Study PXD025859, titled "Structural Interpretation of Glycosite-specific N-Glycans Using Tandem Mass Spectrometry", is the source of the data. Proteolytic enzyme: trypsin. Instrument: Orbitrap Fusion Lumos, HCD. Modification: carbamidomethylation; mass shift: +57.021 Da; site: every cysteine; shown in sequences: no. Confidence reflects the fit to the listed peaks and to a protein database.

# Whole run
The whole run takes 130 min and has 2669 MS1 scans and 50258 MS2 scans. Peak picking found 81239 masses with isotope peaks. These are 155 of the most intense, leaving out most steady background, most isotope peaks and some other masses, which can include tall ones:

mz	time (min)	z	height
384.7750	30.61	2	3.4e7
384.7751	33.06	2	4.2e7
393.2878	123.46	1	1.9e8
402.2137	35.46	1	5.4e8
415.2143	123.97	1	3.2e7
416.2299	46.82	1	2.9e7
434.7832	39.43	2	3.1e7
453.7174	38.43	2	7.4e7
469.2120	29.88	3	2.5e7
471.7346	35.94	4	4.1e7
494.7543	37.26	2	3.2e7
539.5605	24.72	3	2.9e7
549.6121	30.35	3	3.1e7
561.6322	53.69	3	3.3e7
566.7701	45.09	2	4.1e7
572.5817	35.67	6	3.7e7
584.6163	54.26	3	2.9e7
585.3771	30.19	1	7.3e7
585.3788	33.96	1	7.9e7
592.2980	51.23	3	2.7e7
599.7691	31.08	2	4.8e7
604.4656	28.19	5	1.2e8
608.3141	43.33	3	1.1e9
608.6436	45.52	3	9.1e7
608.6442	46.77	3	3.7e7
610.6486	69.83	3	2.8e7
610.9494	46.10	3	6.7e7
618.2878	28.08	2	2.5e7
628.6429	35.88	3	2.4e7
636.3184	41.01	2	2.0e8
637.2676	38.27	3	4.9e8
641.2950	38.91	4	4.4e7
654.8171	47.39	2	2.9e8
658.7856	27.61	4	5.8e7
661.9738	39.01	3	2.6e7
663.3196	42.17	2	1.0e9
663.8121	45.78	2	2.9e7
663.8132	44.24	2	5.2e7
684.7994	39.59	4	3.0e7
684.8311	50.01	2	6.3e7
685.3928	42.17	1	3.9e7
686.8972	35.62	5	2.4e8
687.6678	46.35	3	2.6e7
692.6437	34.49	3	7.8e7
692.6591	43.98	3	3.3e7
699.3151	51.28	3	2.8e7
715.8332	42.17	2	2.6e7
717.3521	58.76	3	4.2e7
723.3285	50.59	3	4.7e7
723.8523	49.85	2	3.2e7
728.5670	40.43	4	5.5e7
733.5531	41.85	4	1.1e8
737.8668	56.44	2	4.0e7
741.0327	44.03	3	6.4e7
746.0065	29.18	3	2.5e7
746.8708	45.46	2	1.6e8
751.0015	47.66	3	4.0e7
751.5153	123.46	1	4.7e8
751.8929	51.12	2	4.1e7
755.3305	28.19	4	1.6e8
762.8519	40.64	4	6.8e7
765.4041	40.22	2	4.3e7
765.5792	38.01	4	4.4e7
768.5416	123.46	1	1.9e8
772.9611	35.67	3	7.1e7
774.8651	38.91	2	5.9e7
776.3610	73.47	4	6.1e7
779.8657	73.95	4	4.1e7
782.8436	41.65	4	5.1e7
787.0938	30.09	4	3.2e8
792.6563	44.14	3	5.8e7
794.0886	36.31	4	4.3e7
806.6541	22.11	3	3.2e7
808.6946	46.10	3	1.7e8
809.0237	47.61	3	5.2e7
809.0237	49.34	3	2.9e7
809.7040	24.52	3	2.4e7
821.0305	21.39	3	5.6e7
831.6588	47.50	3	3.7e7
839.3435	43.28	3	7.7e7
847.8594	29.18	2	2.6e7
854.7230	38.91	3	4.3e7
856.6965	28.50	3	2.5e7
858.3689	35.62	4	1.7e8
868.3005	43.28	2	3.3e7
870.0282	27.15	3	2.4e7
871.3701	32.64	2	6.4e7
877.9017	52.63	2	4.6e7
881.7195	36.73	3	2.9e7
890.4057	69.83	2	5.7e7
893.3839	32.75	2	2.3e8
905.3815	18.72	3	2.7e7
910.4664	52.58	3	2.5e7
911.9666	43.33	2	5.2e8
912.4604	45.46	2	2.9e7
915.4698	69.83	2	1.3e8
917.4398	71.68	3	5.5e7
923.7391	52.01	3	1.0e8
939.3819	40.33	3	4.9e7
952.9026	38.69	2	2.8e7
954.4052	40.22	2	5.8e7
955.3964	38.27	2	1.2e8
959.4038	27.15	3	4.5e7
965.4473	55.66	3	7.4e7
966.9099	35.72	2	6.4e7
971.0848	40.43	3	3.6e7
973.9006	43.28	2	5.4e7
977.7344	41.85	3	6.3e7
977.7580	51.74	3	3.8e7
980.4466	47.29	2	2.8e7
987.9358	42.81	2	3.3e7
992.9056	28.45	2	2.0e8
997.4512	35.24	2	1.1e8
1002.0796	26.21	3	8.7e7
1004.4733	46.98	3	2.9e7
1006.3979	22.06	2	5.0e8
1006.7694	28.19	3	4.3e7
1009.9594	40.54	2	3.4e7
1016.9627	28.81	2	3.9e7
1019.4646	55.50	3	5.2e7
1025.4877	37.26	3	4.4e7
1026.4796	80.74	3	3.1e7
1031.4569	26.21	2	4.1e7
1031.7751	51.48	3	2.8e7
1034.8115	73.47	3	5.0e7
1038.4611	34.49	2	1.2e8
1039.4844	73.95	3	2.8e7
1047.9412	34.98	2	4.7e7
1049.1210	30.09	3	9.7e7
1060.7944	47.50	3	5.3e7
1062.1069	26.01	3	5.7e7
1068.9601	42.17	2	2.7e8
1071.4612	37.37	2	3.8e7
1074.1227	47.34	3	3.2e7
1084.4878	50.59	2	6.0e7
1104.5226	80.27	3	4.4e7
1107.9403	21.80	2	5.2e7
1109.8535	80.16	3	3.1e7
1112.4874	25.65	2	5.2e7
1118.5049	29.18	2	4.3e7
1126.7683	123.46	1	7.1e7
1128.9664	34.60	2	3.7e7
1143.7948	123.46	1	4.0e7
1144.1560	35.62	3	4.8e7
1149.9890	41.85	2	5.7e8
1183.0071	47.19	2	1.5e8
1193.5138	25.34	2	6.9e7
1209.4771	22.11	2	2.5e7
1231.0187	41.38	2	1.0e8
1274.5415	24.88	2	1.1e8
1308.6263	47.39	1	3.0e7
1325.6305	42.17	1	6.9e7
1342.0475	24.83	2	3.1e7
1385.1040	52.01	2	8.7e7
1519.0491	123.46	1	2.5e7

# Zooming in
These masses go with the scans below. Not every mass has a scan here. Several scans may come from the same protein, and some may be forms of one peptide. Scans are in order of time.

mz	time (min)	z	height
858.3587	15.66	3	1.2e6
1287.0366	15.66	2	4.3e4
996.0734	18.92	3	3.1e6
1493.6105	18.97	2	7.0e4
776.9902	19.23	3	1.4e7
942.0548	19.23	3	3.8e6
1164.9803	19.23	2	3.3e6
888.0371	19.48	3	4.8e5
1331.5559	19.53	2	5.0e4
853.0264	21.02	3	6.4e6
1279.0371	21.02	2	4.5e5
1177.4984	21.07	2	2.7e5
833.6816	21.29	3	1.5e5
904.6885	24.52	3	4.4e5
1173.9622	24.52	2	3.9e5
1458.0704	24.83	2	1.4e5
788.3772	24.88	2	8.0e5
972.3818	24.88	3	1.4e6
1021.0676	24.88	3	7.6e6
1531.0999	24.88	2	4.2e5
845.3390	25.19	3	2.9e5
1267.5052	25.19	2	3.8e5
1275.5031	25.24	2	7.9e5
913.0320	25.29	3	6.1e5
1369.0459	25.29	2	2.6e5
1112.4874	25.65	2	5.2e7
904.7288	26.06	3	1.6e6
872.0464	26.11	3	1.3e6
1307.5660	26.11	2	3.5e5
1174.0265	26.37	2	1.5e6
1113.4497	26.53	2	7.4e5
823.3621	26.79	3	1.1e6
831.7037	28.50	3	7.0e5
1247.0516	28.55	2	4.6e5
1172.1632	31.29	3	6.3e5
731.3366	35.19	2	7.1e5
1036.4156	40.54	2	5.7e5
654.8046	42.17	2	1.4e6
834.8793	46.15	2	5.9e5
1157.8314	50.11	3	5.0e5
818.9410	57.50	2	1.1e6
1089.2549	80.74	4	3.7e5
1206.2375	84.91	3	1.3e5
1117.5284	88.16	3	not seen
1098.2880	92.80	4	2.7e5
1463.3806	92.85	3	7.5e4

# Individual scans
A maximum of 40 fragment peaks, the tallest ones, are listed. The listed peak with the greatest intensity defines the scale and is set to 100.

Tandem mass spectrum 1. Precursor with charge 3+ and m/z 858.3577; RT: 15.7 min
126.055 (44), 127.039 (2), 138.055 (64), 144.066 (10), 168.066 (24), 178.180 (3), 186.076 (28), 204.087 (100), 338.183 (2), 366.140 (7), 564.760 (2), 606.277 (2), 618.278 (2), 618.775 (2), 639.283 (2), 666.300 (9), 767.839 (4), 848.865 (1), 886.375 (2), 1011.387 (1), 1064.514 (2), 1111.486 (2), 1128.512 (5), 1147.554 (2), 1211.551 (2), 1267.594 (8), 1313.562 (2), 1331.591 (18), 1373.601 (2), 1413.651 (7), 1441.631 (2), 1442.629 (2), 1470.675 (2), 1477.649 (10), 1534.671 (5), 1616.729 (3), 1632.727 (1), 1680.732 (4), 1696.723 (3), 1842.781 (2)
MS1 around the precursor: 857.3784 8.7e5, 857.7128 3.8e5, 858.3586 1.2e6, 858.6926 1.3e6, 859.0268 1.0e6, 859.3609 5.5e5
Matched peaks: 338.18 = y2 +YR, 886.38 = y7, 138.06 = HexNAc fragment oxonium, 144.07 = HexNAc fragment oxonium, 168.07 = HexNAc-2H2O oxonium, 186.08 = HexNAc-H2O oxonium, 204.09 = HexNAc oxonium, 366.14 = HexHexNAc oxonium, 564.76 = Y0++, 666.30 = Y1++, 767.84 = Y2++, 848.87 = Y3++, 1128.51 = Y0, 1331.59 = Y1, 1477.65 = Y1+Fuc, 1534.67 = Y2, 1680.73 = Y2+Fuc, 1696.72 = Y3
Leading candidate: KN(+1444.53)ASNM(+15.99)EYR [0.90]

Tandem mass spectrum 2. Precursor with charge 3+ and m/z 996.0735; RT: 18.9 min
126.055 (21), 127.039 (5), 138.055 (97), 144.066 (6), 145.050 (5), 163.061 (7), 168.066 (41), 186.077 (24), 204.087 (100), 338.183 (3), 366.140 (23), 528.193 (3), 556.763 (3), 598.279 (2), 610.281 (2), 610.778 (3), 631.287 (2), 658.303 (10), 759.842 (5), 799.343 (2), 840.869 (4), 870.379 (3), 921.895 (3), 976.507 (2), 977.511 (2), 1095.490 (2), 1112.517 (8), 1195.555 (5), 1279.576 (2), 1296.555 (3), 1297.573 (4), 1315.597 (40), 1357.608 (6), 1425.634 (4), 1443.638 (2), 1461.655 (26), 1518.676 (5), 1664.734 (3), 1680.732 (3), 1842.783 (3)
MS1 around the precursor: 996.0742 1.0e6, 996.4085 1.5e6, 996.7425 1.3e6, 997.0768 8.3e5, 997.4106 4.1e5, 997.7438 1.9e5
Matched peaks: 338.18 = y2 +YR, 799.34 = y6, 870.38 = y7 +A, 138.06 = HexNAc fragment oxonium, 144.07 = HexNAc fragment oxonium, 168.07 = HexNAc-2H2O oxonium, 186.08 = HexNAc-H2O oxonium, 204.09 = HexNAc oxonium, 366.14 = HexHexNAc oxonium, 528.19 = Hex2HexNAc oxonium, 556.76 = Y0++, 658.30 = Y1++, 759.84 = Y2++, 840.87 = Y3++, 921.90 = Y4++, 1112.52 = Y0, 1315.60 = Y1, 1461.66 = Y1+Fuc, 1518.68 = Y2, 1664.73 = Y2+Fuc, 1680.73 = Y3, 1842.78 = Y4
Leading candidate: KNASNMEYR, glycosylated (about 1874 Da of glycan, composition uncertain) [0.90]

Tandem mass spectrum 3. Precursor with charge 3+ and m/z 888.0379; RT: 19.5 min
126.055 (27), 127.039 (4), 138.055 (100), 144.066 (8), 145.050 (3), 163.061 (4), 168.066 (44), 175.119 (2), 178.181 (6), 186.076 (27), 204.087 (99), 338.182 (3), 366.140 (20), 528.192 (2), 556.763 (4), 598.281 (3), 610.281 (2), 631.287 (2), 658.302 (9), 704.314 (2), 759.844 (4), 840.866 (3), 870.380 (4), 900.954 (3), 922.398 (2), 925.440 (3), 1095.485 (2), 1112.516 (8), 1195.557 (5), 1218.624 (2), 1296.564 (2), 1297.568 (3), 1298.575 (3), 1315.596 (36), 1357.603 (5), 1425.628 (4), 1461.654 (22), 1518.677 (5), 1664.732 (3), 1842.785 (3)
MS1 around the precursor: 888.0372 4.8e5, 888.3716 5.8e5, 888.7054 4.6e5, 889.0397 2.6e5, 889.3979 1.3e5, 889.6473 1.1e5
Matched peaks: 175.12 = y1 +R, 338.18 = y2 +Y, 870.38 = y7, 138.06 = HexNAc fragment oxonium, 144.07 = HexNAc fragment oxonium, 168.07 = HexNAc-2H2O oxonium, 186.08 = HexNAc-H2O oxonium, 204.09 = HexNAc oxonium, 366.14 = HexHexNAc oxonium, 528.19 = Hex2HexNAc oxonium, 556.76 = Y0++, 658.30 = Y1++, 759.84 = Y2++, 840.87 = Y3++, 1112.52 = Y0, 1315.60 = Y1, 1461.65 = Y1+Fuc, 1518.68 = Y2, 1664.73 = Y2+Fuc, 1842.79 = Y4
Leading candidate: KNASNMEYR, glycosylated (about 1550 Da of glycan, composition uncertain) [0.90]

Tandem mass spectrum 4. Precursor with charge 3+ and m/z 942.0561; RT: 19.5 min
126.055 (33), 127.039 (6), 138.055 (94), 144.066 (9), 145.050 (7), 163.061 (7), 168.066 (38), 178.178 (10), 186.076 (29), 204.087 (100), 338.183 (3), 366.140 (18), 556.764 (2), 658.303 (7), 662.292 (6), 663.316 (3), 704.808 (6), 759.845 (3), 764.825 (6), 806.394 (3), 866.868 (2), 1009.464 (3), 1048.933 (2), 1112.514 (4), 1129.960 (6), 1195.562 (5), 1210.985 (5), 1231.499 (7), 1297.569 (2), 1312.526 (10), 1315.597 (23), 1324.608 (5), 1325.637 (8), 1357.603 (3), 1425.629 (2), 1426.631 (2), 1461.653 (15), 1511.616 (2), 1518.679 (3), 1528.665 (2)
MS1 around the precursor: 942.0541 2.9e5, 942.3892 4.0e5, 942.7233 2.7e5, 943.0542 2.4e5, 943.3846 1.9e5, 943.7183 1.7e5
Matched peaks: nothing assigned
Leading candidate: no confident match

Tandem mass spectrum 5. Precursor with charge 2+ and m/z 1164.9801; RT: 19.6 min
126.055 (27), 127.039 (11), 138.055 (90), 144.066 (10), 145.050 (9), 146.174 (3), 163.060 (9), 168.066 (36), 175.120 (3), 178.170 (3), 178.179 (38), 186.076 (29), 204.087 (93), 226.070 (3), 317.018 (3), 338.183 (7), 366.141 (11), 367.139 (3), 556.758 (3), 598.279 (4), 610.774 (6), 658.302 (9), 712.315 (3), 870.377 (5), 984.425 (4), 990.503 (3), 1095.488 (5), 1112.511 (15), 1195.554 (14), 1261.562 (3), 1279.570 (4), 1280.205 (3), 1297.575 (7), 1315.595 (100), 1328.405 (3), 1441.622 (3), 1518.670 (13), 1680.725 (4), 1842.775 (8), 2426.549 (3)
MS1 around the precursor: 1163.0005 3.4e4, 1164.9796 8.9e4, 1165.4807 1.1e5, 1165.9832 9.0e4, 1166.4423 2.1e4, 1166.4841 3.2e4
Matched peaks: 175.12 = y1 +R, 338.18 = y2 +Y, 712.32 = y5 +NME, 870.38 = y7 +AS, 984.43 = y8 +N, 138.06 = HexNAc fragment oxonium, 144.07 = HexNAc fragment oxonium, 168.07 = HexNAc-2H2O oxonium, 186.08 = HexNAc-H2O oxonium, 204.09 = HexNAc oxonium, 366.14 = HexHexNAc oxonium, 556.76 = Y0++, 658.30 = Y1++, 1112.51 = Y0, 1315.60 = Y1, 1518.67 = Y2, 1680.73 = Y3, 1842.78 = Y4
Leading candidate: KN(+1216.42)ASNMEYR [0.90]

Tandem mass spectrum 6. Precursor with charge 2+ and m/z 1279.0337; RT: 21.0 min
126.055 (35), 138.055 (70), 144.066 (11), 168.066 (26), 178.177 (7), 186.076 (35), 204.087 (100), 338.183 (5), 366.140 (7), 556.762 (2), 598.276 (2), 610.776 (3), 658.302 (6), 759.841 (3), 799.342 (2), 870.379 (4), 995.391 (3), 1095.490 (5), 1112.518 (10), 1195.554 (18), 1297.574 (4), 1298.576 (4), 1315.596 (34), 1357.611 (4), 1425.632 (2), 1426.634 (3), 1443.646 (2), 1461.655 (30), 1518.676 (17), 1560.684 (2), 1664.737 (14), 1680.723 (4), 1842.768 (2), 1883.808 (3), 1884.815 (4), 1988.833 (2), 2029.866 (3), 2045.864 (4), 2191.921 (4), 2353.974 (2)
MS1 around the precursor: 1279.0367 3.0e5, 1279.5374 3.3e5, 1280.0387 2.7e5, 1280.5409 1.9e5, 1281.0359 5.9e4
Matched peaks: 338.18 = y2 +YR, 598.28 = y4 +ME, 799.34 = y6 +SN, 870.38 = y7 +A, 138.06 = HexNAc fragment oxonium, 144.07 = HexNAc fragment oxonium, 168.07 = HexNAc-2H2O oxonium, 186.08 = HexNAc-H2O oxonium, 204.09 = HexNAc oxonium, 366.14 = HexHexNAc oxonium, 556.76 = Y0++, 658.30 = Y1++, 759.84 = Y2++, 1112.52 = Y0, 1315.60 = Y1, 1461.66 = Y1+Fuc, 1518.68 = Y2, 1664.74 = Y2+Fuc, 1680.72 = Y3, 1842.77 = Y4
Leading candidate: KN(+1444.53)ASNMEYR [0.90]

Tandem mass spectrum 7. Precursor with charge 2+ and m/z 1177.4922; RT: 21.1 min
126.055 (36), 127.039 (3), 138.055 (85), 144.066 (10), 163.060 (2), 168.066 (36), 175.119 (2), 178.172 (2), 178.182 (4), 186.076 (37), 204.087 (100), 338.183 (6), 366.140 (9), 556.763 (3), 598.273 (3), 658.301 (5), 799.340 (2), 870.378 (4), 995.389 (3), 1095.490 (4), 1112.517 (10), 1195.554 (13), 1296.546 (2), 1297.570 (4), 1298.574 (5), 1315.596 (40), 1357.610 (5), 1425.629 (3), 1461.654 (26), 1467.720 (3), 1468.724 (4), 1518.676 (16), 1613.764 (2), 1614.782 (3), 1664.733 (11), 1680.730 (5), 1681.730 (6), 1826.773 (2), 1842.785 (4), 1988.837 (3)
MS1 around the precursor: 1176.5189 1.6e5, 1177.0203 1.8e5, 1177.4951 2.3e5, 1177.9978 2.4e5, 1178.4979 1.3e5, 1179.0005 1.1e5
Matched peaks: 175.12 = y1 +R, 338.18 = y2 +Y, 799.34 = y6, 870.38 = y7 +A, 138.06 = HexNAc fragment oxonium, 144.07 = HexNAc fragment oxonium, 168.07 = HexNAc-2H2O oxonium, 186.08 = HexNAc-H2O oxonium, 204.09 = HexNAc oxonium, 366.14 = HexHexNAc oxonium, 556.76 = Y0++, 658.30 = Y1++, 1112.52 = Y0, 1315.60 = Y1, 1461.65 = Y1+Fuc, 1518.68 = Y2, 1664.73 = Y2+Fuc, 1680.73 = Y3, 1842.79 = Y4, 1681.73 = Y3 isotope
Leading candidate: KN(+1241.45)ASNMEYR [0.90]

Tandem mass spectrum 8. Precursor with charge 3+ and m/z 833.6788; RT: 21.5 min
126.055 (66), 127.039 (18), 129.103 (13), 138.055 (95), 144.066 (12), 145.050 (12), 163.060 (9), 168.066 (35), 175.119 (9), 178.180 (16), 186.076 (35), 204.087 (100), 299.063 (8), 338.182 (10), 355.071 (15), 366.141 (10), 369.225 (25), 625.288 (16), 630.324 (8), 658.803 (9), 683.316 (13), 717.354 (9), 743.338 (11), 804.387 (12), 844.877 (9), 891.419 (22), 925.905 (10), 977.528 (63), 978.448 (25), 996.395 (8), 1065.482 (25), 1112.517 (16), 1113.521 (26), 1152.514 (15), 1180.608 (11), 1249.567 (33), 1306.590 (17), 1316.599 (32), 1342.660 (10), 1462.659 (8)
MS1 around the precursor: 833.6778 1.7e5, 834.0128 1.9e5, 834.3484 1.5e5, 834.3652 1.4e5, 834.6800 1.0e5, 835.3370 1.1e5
Matched peaks: nothing assigned
Leading candidate: unknown

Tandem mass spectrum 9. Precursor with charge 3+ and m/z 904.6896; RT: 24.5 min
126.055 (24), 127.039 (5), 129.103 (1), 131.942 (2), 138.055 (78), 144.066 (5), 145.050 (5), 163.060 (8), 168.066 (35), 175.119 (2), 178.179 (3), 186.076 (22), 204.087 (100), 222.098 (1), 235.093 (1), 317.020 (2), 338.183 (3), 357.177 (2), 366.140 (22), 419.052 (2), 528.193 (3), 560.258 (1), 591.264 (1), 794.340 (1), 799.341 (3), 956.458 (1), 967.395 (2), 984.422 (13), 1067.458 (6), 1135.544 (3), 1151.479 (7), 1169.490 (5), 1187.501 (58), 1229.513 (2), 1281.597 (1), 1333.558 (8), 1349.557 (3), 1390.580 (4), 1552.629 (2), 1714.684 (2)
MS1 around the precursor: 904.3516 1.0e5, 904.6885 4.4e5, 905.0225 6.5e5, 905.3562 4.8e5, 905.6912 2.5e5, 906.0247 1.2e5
Matched peaks: 175.12 = y1 +R, 338.18 = y2 +Y, 799.34 = y6, 138.06 = HexNAc fragment oxonium, 144.07 = HexNAc fragment oxonium, 168.07 = HexNAc-2H2O oxonium, 186.08 = HexNAc-H2O oxonium, 204.09 = HexNAc oxonium, 366.14 = HexHexNAc oxonium, 528.19 = Hex2HexNAc oxonium, 984.42 = Y0, 1187.50 = Y1, 1333.56 = Y1+Fuc, 1390.58 = Y2, 1552.63 = Y3, 1714.68 = Y4
Leading candidate: NASNMEYR carrying about 1728 Da of N-glycan of unsettled composition [0.90]

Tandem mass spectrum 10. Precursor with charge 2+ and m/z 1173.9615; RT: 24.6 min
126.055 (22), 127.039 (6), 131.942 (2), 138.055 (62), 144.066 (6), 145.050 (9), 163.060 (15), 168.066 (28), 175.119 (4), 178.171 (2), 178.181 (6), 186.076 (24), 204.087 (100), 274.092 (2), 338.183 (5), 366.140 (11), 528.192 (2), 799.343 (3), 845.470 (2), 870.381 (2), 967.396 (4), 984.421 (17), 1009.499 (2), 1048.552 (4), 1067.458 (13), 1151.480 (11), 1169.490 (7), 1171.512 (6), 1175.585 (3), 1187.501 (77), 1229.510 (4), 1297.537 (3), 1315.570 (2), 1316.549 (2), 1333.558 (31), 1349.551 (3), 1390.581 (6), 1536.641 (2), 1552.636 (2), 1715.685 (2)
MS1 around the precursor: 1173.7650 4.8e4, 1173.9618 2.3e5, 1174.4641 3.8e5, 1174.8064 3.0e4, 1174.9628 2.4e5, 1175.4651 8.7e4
Matched peaks: 175.12 = y1 +R, 338.18 = y2 +Y, 799.34 = y6, 870.38 = y7 +A, 138.06 = HexNAc fragment oxonium, 144.07 = HexNAc fragment oxonium, 168.07 = HexNAc-2H2O oxonium, 186.08 = HexNAc-H2O oxonium, 204.09 = HexNAc oxonium, 366.14 = HexHexNAc oxonium, 528.19 = Hex2HexNAc oxonium, 984.42 = Y0, 1187.50 = Y1, 1333.56 = Y1+Fuc, 1390.58 = Y2, 1536.64 = Y2+Fuc, 1552.64 = Y3
Leading candidate: N(+1362.48)ASNMEYR [0.90]

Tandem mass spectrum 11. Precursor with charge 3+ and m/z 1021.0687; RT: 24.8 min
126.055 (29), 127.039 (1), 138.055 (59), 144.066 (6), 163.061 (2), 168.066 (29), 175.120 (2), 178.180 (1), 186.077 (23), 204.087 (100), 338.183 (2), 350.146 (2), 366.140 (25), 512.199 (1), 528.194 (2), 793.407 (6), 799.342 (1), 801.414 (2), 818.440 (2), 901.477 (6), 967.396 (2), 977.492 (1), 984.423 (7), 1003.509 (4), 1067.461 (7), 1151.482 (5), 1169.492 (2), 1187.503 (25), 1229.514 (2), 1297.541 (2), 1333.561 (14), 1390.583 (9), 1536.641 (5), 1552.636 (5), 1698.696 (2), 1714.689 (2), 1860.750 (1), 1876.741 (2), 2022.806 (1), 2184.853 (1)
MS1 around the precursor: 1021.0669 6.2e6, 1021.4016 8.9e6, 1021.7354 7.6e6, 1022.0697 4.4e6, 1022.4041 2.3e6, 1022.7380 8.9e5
Matched peaks: 175.12 = y1 +R, 338.18 = y2 +Y, 799.34 = y6, 138.06 = HexNAc fragment oxonium, 144.07 = HexNAc fragment oxonium, 168.07 = HexNAc-2H2O oxonium, 186.08 = HexNAc-H2O oxonium, 204.09 = HexNAc oxonium, 366.14 = HexHexNAc oxonium, 512.20 = HexHexNAcFuc oxonium, 528.19 = Hex2HexNAc oxonium, 984.42 = Y0, 1187.50 = Y1, 1333.56 = Y1+Fuc, 1390.58 = Y2, 1536.64 = Y2+Fuc, 1552.64 = Y3, 1714.69 = Y4, 1876.74 = Y5
Leading candidate: NASNMEYR, glycosylated (about 2077 Da of glycan, composition uncertain) [0.90]

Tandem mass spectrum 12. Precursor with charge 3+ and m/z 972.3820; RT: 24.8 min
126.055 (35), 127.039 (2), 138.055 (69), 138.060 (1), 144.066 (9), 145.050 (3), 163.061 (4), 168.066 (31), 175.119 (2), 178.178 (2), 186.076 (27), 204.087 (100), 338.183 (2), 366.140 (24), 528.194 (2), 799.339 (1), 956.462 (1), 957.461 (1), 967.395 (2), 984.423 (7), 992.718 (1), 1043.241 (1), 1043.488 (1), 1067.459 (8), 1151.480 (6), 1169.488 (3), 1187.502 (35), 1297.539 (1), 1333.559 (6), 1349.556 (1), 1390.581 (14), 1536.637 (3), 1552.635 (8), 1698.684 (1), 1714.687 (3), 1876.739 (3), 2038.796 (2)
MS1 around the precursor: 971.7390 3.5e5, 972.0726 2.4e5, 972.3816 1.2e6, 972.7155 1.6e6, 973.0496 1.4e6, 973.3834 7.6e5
Matched peaks: 175.12 = y1 +R, 338.18 = y2 +Y, 799.34 = y6, 138.06 = HexNAc fragment oxonium, 144.07 = HexNAc fragment oxonium, 168.07 = HexNAc-2H2O oxonium, 186.08 = HexNAc-H2O oxonium, 204.09 = HexNAc oxonium, 366.14 = HexHexNAc oxonium, 528.19 = Hex2HexNAc oxonium, 984.42 = Y0, 1187.50 = Y1, 1333.56 = Y1+Fuc, 1390.58 = Y2, 1536.64 = Y2+Fuc, 1552.64 = Y3, 1714.69 = Y4, 1876.74 = Y5
Leading candidate: N(+1930.69)ASNMEYR [0.90]

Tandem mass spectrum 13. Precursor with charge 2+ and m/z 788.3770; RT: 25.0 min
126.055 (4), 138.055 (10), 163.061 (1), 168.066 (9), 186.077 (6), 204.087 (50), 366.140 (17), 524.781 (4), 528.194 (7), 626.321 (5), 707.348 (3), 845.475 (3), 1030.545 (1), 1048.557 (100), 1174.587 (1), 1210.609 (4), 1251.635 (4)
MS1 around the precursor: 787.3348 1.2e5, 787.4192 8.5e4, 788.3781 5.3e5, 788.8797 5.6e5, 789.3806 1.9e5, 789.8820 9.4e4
Matched peaks: nothing assigned
Leading candidate: unknown

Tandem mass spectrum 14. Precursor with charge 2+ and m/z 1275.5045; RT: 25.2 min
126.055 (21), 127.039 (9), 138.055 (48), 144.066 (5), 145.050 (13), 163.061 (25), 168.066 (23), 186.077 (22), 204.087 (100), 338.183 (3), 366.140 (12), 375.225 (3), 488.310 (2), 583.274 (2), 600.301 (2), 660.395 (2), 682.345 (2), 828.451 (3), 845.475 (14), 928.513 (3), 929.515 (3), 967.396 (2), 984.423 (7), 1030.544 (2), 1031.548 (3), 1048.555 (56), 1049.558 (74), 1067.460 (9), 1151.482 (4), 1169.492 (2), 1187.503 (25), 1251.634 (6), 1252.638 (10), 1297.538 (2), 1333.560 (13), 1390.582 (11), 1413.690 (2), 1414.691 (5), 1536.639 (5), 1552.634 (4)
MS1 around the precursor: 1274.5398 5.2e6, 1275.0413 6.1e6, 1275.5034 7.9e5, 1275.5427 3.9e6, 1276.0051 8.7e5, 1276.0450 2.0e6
Matched peaks: nothing assigned
Leading candidate: none found

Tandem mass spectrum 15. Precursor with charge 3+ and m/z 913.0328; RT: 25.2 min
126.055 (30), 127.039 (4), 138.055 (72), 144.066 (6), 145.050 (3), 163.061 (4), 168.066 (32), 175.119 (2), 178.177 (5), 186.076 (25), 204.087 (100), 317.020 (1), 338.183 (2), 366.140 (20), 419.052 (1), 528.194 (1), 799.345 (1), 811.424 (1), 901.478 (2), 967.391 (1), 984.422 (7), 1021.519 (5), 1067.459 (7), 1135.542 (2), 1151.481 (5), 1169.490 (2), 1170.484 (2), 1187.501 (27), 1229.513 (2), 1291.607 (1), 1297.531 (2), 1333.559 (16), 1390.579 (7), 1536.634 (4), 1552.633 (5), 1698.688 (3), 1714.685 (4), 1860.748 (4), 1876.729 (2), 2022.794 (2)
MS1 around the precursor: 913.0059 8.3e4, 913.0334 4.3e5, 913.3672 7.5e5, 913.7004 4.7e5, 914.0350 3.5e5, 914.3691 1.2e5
Matched peaks: 175.12 = y1 +R, 338.18 = y2 +Y, 799.35 = y6, 138.06 = HexNAc fragment oxonium, 144.07 = HexNAc fragment oxonium, 168.07 = HexNAc-2H2O oxonium, 186.08 = HexNAc-H2O oxonium, 204.09 = HexNAc oxonium, 366.14 = HexHexNAc oxonium, 528.19 = Hex2HexNAc oxonium, 984.42 = Y0, 1187.50 = Y1, 1333.56 = Y1+Fuc, 1390.58 = Y2, 1536.63 = Y2+Fuc, 1552.63 = Y3, 1714.69 = Y4, 1876.73 = Y5
Leading candidate: NASNMEYR plus an N-glycan near 1753 Da; its composition is open [0.90]

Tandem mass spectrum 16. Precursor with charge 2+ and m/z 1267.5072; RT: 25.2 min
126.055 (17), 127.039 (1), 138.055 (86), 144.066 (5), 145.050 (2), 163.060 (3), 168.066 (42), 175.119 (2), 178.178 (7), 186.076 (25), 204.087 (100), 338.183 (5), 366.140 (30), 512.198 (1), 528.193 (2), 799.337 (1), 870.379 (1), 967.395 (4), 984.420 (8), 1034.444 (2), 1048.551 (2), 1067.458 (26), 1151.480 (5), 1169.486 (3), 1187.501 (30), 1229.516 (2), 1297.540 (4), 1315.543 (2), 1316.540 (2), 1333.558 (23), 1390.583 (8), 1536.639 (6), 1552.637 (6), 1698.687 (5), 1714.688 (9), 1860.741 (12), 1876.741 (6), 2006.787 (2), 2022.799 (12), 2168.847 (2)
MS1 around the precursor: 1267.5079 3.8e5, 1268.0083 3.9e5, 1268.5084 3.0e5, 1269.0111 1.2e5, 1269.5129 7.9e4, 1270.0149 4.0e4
Matched peaks: 175.12 = y1 +R, 338.18 = y2 +Y, 799.34 = y6, 870.38 = y7 +A, 138.06 = HexNAc fragment oxonium, 144.07 = HexNAc fragment oxonium, 168.07 = HexNAc-2H2O oxonium, 186.08 = HexNAc-H2O oxonium, 204.09 = HexNAc oxonium, 366.14 = HexHexNAc oxonium, 512.20 = HexHexNAcFuc oxonium, 528.19 = Hex2HexNAc oxonium, 984.42 = Y0, 1187.50 = Y1, 1333.56 = Y1+Fuc, 1390.58 = Y2, 1536.64 = Y2+Fuc, 1552.64 = Y3, 1714.69 = Y4, 1876.74 = Y5
Leading candidate: NASNMEYR carrying about 1550 Da of N-glycan of unsettled composition [0.90]

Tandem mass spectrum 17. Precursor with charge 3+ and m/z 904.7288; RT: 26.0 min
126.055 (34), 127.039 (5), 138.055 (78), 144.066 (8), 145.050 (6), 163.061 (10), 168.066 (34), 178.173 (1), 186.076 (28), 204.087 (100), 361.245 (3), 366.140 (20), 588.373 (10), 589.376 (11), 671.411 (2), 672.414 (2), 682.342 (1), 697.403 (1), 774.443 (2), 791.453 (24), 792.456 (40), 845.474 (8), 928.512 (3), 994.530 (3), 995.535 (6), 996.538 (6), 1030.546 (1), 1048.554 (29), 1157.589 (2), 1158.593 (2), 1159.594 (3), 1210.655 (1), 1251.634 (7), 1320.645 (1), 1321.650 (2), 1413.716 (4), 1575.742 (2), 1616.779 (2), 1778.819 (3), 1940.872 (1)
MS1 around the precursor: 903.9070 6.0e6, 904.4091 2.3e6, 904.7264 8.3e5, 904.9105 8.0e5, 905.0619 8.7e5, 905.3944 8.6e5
Matched peaks: nothing assigned
Leading candidate: not identified

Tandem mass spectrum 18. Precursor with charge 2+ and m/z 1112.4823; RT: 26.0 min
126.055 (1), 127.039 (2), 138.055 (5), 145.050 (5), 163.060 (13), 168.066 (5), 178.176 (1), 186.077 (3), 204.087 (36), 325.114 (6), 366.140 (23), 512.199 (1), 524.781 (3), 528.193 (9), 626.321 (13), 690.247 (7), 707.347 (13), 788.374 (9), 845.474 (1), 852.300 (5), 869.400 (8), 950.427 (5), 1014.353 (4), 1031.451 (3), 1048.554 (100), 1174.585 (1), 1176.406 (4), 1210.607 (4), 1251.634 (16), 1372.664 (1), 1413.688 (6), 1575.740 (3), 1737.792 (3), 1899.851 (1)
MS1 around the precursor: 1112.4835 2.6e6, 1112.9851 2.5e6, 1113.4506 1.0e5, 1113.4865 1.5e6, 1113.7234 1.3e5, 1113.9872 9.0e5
Matched peaks: nothing assigned
Leading candidate: not identified

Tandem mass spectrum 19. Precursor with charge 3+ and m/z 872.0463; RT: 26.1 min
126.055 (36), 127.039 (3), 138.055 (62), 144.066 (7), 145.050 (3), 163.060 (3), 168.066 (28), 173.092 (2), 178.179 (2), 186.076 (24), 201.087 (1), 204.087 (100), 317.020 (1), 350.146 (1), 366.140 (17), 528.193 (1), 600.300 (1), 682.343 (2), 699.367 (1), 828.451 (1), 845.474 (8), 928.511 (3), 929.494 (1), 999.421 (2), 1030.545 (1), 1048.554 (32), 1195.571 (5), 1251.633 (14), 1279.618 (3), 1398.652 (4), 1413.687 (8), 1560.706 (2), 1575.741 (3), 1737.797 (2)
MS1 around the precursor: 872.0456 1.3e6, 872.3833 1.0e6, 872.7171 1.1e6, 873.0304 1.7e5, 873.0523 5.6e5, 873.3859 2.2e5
Matched peaks: 600.30 = b6, 699.37 = b7 +V, 682.34 = b7-NH3, 138.06 = HexNAc fragment oxonium, 144.07 = HexNAc fragment oxonium, 168.07 = HexNAc-2H2O oxonium, 186.08 = HexNAc-H2O oxonium, 204.09 = HexNAc oxonium, 366.14 = HexHexNAc oxonium, 528.19 = Hex2HexNAc oxonium, 845.47 = Y0, 1048.55 = Y1, 1251.63 = Y2, 1413.69 = Y3, 1575.74 = Y4, 1737.80 = Y5, 173.09 = internal AT
Leading candidate: ANATIEVK, glycosylated (about 1769 Da of glycan, composition uncertain) [0.90]

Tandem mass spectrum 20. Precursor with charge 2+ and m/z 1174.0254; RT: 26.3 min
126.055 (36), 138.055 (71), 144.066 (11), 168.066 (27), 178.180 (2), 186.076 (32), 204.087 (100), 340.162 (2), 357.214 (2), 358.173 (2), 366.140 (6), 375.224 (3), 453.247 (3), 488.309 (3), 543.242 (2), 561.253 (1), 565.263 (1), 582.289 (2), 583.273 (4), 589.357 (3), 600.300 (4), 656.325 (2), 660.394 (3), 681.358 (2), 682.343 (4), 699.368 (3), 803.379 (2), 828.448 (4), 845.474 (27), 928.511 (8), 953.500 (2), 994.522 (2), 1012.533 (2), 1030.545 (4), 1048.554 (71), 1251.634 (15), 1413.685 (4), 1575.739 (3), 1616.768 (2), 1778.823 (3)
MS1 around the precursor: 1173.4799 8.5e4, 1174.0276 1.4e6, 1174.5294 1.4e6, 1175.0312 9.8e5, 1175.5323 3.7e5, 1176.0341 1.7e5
Matched peaks: 375.22 = y3 +EVK, 488.31 = y4 +I, 589.36 = y5 +T, 660.39 = y6 +A, 358.17 = b4, 600.30 = b6 +IE, 699.37 = b7 +V, 357.21 = y3-H2O, 340.16 = b4-H2O, 453.25 = b5-H2O, 582.29 = b6-H2O, 583.27 = b6-NH3, 681.36 = b7-H2O, 682.34 = b7-NH3, 138.06 = HexNAc fragment oxonium, 144.07 = HexNAc fragment oxonium, 168.07 = HexNAc-2H2O oxonium, 186.08 = HexNAc-H2O oxonium, 204.09 = HexNAc oxonium, 366.14 = HexHexNAc oxonium, 845.47 = Y0, 1048.55 = Y1, 1251.63 = Y2, 1413.69 = Y3, 1575.74 = Y4
Leading candidate: AN(+1501.56)ATIEVK [0.90]

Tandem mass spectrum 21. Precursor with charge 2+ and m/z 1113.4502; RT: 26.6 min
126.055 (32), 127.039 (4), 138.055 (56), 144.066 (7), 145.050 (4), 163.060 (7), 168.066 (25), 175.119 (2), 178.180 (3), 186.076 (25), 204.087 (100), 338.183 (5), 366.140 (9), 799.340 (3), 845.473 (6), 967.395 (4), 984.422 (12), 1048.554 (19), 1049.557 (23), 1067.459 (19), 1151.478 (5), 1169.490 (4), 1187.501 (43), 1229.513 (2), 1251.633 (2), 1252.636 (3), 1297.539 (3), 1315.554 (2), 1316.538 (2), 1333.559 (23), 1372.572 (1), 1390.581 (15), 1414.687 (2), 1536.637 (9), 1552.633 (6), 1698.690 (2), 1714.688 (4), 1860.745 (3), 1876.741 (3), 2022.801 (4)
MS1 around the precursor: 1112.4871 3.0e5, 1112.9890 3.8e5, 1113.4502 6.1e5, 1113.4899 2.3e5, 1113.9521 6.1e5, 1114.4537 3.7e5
Matched peaks: 175.12 = y1 +R, 338.18 = y2 +Y, 799.34 = y6, 138.06 = HexNAc fragment oxonium, 144.07 = HexNAc fragment oxonium, 168.07 = HexNAc-2H2O oxonium, 186.08 = HexNAc-H2O oxonium, 204.09 = HexNAc oxonium, 366.14 = HexHexNAc oxonium, 984.42 = Y0, 1187.50 = Y1, 1333.56 = Y1+Fuc, 1390.58 = Y2, 1536.64 = Y2+Fuc, 1552.63 = Y3, 1714.69 = Y4, 1876.74 = Y5
Leading candidate: NASNMEYR plus an N-glycan near 1241 Da; its composition is open [0.90]

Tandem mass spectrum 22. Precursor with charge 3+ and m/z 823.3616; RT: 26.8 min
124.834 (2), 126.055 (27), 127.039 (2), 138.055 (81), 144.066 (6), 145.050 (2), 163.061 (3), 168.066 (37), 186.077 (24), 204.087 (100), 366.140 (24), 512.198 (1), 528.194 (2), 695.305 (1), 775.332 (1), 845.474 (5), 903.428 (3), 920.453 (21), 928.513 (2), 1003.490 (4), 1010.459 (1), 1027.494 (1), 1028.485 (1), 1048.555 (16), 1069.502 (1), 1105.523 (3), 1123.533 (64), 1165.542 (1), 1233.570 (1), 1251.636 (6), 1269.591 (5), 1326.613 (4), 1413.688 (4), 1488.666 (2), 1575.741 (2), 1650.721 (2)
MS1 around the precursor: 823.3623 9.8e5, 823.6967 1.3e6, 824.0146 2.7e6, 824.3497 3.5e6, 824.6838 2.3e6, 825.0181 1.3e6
Matched peaks: nothing assigned
Leading candidate: none found

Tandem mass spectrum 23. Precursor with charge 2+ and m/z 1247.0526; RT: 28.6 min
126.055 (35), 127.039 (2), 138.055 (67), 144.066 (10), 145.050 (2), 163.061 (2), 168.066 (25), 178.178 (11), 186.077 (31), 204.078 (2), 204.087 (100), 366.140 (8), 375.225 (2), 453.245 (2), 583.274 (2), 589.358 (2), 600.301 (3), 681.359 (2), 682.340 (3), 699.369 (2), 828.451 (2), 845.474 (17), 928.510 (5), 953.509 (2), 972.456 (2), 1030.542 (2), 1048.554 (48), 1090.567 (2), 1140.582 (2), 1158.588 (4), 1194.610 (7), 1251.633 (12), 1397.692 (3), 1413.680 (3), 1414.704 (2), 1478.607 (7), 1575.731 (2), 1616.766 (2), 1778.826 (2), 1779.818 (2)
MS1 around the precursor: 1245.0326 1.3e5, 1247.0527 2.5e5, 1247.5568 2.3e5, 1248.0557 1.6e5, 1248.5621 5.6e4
Matched peaks: 375.23 = y3 +EVK, 589.36 = y5 +TI, 600.30 = b6, 699.37 = b7 +V, 453.25 = b5-H2O, 583.27 = b6-NH3, 681.36 = b7-H2O, 682.34 = b7-NH3, 138.06 = HexNAc fragment oxonium, 144.07 = HexNAc fragment oxonium, 168.07 = HexNAc-2H2O oxonium, 186.08 = HexNAc-H2O oxonium, 204.09 = HexNAc oxonium, 366.14 = HexHexNAc oxonium, 845.47 = Y0, 1048.55 = Y1, 1194.61 = Y1+Fuc, 1251.63 = Y2, 1397.69 = Y2+Fuc, 1413.68 = Y3, 1575.73 = Y4
Leading candidate: AN(+1647.61)ATIEVK [0.90]

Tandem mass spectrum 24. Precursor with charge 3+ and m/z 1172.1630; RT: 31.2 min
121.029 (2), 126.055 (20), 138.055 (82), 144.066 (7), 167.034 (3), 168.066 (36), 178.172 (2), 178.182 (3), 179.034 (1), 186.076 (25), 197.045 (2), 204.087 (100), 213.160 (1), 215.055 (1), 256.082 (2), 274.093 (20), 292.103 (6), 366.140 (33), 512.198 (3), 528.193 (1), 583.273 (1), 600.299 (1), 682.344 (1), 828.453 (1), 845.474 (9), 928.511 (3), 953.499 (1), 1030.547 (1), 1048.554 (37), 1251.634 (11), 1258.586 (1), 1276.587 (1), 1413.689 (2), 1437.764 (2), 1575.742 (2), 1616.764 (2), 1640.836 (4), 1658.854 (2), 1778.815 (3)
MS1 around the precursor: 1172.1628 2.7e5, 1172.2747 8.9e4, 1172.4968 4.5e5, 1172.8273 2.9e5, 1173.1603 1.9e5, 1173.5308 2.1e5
Matched peaks: nothing assigned
Leading candidate: no peptide assigned

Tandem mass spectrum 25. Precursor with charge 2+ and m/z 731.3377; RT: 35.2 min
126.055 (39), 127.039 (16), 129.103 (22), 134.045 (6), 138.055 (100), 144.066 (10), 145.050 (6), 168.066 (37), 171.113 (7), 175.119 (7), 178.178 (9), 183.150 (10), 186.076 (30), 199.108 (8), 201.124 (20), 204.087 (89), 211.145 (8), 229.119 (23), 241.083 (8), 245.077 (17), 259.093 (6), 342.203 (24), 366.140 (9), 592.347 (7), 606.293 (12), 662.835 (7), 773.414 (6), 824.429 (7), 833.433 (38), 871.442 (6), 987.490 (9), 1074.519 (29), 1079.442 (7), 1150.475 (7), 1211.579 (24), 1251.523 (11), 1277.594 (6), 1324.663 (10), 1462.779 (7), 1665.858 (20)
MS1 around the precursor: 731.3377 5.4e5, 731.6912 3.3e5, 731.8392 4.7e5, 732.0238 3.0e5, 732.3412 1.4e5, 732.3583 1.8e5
Matched peaks: 134.05 = y1 +D, 259.09 = b2 +EE, 245.08 = y2-H2O, 241.08 = b2-H2O
Leading candidate: EEKTEDKPEIED [0.35]; or other [0.65]

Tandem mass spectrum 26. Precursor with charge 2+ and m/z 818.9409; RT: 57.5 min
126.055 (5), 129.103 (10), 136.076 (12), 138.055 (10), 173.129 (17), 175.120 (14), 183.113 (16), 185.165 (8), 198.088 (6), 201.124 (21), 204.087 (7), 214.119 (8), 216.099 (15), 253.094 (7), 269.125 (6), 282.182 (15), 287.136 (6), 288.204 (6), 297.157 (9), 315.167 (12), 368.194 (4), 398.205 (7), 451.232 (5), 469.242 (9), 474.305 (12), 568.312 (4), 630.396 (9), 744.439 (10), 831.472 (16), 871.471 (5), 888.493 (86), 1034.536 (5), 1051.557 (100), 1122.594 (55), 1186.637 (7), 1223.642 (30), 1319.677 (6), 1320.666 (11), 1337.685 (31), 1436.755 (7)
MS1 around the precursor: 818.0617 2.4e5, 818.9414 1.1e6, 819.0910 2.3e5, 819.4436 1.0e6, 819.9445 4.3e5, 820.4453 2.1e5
Matched peaks: 175.12 = y1 +R, 288.20 = y2 +L, 474.31 = y4 +SV, 630.40 = y6 +GV, 744.44 = y7 +N, 831.47 = y8 +S, 888.49 = y9 +G, 1051.56 = y10 +Y, 1122.59 = y11 +A, 1223.64 = y12 +T, 1337.69 = y13 +N, 1436.76 = y14 +V, 201.12 = b2 +VT, 871.47 = y9-NH3, 1034.54 = y10-NH3, 1319.68 = y13-H2O, 1320.67 = y13-NH3, 183.11 = b2-H2O, 282.18 = b3-H2O, 568.31 = b6-H2O, 173.13 = a2, 198.09 = internal NT-H2O, 214.12 = internal VN, 216.10 = internal NT, 269.13 = internal NTA-H2O, 287.14 = internal NTA, 297.16 = internal TVN-H2O, 315.17 = internal TVN, 136.08 = imm Y
Leading candidate: VTVNTAYGSNGVSVLR [0.99]

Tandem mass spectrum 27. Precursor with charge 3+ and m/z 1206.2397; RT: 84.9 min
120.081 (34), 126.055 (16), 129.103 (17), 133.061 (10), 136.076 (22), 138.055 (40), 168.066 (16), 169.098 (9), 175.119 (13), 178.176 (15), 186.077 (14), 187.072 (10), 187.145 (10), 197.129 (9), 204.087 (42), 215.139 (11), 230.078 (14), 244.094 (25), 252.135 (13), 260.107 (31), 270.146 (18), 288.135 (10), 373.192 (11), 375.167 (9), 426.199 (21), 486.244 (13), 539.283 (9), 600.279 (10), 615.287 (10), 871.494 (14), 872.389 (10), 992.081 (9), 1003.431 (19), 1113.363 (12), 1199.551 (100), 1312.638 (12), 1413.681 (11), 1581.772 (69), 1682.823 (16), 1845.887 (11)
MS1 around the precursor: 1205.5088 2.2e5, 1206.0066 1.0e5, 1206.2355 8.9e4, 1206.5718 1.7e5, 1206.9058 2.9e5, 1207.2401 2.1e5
Matched peaks: 175.12 = y1 +R, 486.24 = y4 +HSS, 615.29 = y5 +E, 872.39 = y7 +QE, 1003.43 = y8 +M, 1199.55 = y10 +PV, 600.28 = y10++, 1312.64 = y11 +L, 1413.68 = y12 +T, 1581.77 = y14 +PA, 1682.82 = y15 +T, 1845.89 = y16 +Y, 288.14 = b3-H2O, 375.17 = b4-H2O, 169.10 = internal PA, 187.15 = internal TL-CO, 197.13 = internal PV, 215.14 = internal TL, 230.08 = internal ND, 252.14 = internal TPA-H2O, 260.11 = internal MQ, 270.15 = internal TPA, 120.08 = imm F, 136.08 = imm Y
Leading candidate: ASFSYGALESNDSISELYTPATLPVMQEEHSSR [0.90]

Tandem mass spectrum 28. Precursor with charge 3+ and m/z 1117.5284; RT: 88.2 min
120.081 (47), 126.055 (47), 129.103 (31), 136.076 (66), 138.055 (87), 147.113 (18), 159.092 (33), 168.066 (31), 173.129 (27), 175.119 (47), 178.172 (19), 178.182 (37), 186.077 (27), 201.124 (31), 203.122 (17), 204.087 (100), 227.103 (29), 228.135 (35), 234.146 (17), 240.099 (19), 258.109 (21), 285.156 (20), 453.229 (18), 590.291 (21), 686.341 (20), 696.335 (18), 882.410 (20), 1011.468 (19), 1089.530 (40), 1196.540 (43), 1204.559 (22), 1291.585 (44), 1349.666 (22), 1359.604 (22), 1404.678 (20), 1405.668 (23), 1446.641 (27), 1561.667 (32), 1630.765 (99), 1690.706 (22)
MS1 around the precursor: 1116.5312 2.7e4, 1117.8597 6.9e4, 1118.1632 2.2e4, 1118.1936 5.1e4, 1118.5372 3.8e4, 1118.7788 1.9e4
Matched peaks: 175.12 = y1 +R, 453.23 = y3 +FM, 590.29 = y4 +H, 1089.53 = y9, 1204.56 = y10 +D, 1291.59 = y11 +S, 1404.68 = y12 +L, 1630.77 = y14 +PE, 228.14 = b2 +VQ, 285.16 = b3 +G, 686.34 = y5-NH3, 120.08 = imm F, 136.08 = imm Y
Leading candidate: VQGYDGFFVTSVEQYPELSDSANNIHFMR [0.90]

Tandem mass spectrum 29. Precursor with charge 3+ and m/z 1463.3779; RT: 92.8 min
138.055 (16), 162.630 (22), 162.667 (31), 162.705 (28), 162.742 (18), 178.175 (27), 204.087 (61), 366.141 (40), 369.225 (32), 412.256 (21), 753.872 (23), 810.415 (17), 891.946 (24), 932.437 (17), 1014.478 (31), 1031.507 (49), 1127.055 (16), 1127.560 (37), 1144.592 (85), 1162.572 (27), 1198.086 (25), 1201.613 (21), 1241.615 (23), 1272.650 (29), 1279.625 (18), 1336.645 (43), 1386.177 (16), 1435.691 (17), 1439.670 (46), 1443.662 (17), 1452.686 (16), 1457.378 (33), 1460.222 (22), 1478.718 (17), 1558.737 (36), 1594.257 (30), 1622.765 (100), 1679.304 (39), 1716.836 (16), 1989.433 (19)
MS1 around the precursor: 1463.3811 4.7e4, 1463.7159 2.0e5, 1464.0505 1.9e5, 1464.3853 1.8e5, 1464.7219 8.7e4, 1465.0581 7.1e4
Matched peaks: 1241.62 = y11, 1435.69 = y13 +GH, 753.87 = y14++ +A, 810.42 = y15++ +I, 891.95 = y16++ +Y, 1127.06 = y20++, 1162.57 = y21++ +A, 1198.09 = y22++ +A, 1279.63 = y23++ +Y, 1336.65 = y24++ +N, 1386.18 = y25++ +V, 1478.72 = y27++ +NA, 1558.74 = y28++ +C, 1594.26 = y29++ +A, 1679.30 = y31++ +LG, 412.26 = b4, 932.44 = b8, 1031.51 = b9 +V, 1144.59 = b10 +L, 1201.61 = b11 +G, 1272.65 = b12 +A, 1716.84 = b16, 1622.77 = b30++, 1014.48 = b9-NH3, 1127.56 = b10-NH3, 1457.38 = precursor-H2O+++
Leading candidate: QALVEFEDVLGACNAVNYAADNQIYIAGHPAFVNYSTSQK [0.85]; or other [0.15]

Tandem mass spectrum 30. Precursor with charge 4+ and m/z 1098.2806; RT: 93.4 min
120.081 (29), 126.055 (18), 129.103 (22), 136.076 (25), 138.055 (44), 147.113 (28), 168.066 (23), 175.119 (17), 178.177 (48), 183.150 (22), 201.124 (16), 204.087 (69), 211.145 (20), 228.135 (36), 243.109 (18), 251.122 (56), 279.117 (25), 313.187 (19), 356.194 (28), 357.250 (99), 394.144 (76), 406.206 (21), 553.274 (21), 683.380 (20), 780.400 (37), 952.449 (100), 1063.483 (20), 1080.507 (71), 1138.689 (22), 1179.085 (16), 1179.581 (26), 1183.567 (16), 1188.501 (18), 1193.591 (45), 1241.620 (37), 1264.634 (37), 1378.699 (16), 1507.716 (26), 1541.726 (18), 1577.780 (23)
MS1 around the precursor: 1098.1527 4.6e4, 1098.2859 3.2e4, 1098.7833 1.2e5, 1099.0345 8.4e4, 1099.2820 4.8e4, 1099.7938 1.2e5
Matched peaks: 175.12 = y1 +R, 406.21 = y4 +SGS, 553.27 = y5 +F, 780.40 = y7 +NL, 952.45 = y9 +GD, 1080.51 = y10 +Q, 1193.59 = y11 +I, 1264.63 = y12 +A, 1577.78 = y15 +EAL, 1179.09 = y22++, 1541.73 = y28++, 279.12 = b2 +MF, 394.14 = b3 +D, 1063.48 = y10-NH3, 251.12 = a2, 201.12 = internal VT, 228.14 = internal NL, 313.19 = internal AIQ, 120.08 = imm F, 136.08 = imm Y, 1179.58 = y22++ isotope
Leading candidate: MFDVTEGALGTVSPTHNFEPPHYDGIEALAIQGDNLFSGSR [0.90]

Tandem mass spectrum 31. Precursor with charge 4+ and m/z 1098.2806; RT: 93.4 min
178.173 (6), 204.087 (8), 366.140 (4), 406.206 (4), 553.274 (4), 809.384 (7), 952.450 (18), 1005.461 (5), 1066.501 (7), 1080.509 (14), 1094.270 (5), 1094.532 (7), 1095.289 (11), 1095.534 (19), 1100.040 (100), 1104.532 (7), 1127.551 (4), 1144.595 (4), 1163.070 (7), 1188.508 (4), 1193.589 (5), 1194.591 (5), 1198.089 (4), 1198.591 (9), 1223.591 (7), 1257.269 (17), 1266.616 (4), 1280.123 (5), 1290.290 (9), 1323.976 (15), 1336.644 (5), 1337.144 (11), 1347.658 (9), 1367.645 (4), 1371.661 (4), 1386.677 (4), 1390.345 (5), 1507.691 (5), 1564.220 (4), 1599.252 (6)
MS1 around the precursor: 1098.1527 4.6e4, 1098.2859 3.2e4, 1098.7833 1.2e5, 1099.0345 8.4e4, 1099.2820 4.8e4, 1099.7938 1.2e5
Matched peaks: 1127.55 = y20++, 1163.07 = y21++ +A, 1198.59 = y22++ +A, 1280.12 = y23++ +Y, 1337.14 = y24++ +N, 1386.68 = y25++ +V, 1144.60 = b10
Leading candidate: QALVEFEDVLGACNAVNYAADNQIYIAGHPAFVN(+0.98)YSTSQK via the M+1 peak [0.40]; or MFDVTEGALGTVSPTHNFEPPHYDGIEALAIQGDNLFSGSR [0.15]; or other [0.45]

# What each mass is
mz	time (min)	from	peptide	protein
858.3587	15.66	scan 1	KN(+1444.53)ASNM(+15.99)EYR	Nptn
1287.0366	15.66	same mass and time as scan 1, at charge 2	KN(+1444.53)ASNM(+15.99)EYR	Nptn
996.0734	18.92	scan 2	KNASNMEYR carrying about 1874 Da of N-glycan of unsettled composition	Nptn
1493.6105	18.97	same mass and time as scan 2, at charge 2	KNASNMEYR plus an N-glycan near 1874 Da; its composition is open	Nptn
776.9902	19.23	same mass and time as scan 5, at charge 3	KN(+1216.42)ASNMEYR	Nptn
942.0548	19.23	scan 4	unknown	-
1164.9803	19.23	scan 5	KN(+1216.42)ASNMEYR	Nptn
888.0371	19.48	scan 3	KNASNMEYR plus an N-glycan near 1550 Da; its composition is open	Nptn
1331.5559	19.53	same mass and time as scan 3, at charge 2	KNASNMEYR carrying about 1550 Da of N-glycan of unsettled composition	Nptn
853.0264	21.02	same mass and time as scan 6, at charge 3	KN(+1444.53)ASNMEYR	Nptn
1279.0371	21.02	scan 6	KN(+1444.53)ASNMEYR	Nptn
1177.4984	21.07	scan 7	KN(+1241.45)ASNMEYR	Nptn
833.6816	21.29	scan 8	unknown	-
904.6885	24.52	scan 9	NASNMEYR with an N-glycan of about 1728 Da, composition not settled	Nptn
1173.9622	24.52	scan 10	N(+1362.48)ASNMEYR	Nptn
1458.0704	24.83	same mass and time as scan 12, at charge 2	N(+1930.69)ASNMEYR	Nptn
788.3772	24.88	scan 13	unknown	-
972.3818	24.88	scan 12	N(+1930.69)ASNMEYR	Nptn
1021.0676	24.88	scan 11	NASNMEYR, glycosylated (about 2077 Da of glycan, composition uncertain)	Nptn
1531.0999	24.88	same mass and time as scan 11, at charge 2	NASNMEYR carrying about 2077 Da of N-glycan of unsettled composition	Nptn
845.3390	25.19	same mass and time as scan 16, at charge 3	NASNMEYR carrying about 1550 Da of N-glycan of unsettled composition	Nptn
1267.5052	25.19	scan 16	NASNMEYR with an N-glycan of about 1550 Da, composition not settled	Nptn
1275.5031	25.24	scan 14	unknown	-
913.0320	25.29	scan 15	NASNMEYR, glycosylated (about 1753 Da of glycan, composition uncertain)	Nptn
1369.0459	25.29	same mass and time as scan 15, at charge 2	NASNMEYR, glycosylated (about 1753 Da of glycan, composition uncertain)	Nptn
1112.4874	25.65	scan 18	unknown	-
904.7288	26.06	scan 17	unknown	-
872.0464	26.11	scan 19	ANATIEVK plus an N-glycan near 1769 Da; its composition is open	Nptn
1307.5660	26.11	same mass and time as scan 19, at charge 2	ANATIEVK carrying about 1769 Da of N-glycan of unsettled composition	Nptn
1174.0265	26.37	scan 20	AN(+1501.56)ATIEVK	Nptn
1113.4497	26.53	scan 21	NASNMEYR with an N-glycan of about 1241 Da, composition not settled	Nptn
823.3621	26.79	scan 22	unknown	-
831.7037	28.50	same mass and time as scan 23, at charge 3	AN(+1647.61)ATIEVK	Nptn
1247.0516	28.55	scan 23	AN(+1647.61)ATIEVK	Nptn
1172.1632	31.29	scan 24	unknown	-
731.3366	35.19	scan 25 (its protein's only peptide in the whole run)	EEKTEDKPEIED (only a guess)	HSP90AA1, if the peptide is right (rests on one peptide)
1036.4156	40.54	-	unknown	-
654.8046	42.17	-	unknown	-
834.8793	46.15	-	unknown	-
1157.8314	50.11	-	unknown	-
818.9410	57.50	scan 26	VTVNTAYGSNGVSVLR	Nptn
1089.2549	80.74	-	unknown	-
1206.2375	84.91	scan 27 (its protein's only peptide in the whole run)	ASFSYGALESNDSISELYTPATLPVMQEEHSSR	Nipal3 (rests on one peptide)
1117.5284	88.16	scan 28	VQGYDGFFVTSVEQYPELSDSANNIHFMR	Tenm4
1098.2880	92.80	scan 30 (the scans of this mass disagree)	MFDVTEGALGTVSPTHNFEPPHYDGIEALAIQGDNLFSGSR	-
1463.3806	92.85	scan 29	QALVEFEDVLGACNAVNYAADNQIYIAGHPAFVNYSTSQK	Hnrnpl

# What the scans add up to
- Scans 1, 2, 3, 5, 6, 7, 9, 10, 11, 12, 15, 16, 19, 20, 21, 23 and 26: 4 peptides of Neuroplastin (Nptn, P97300). These scans cover residues 87-102, 195-203 and 227-234 of its 397 residues.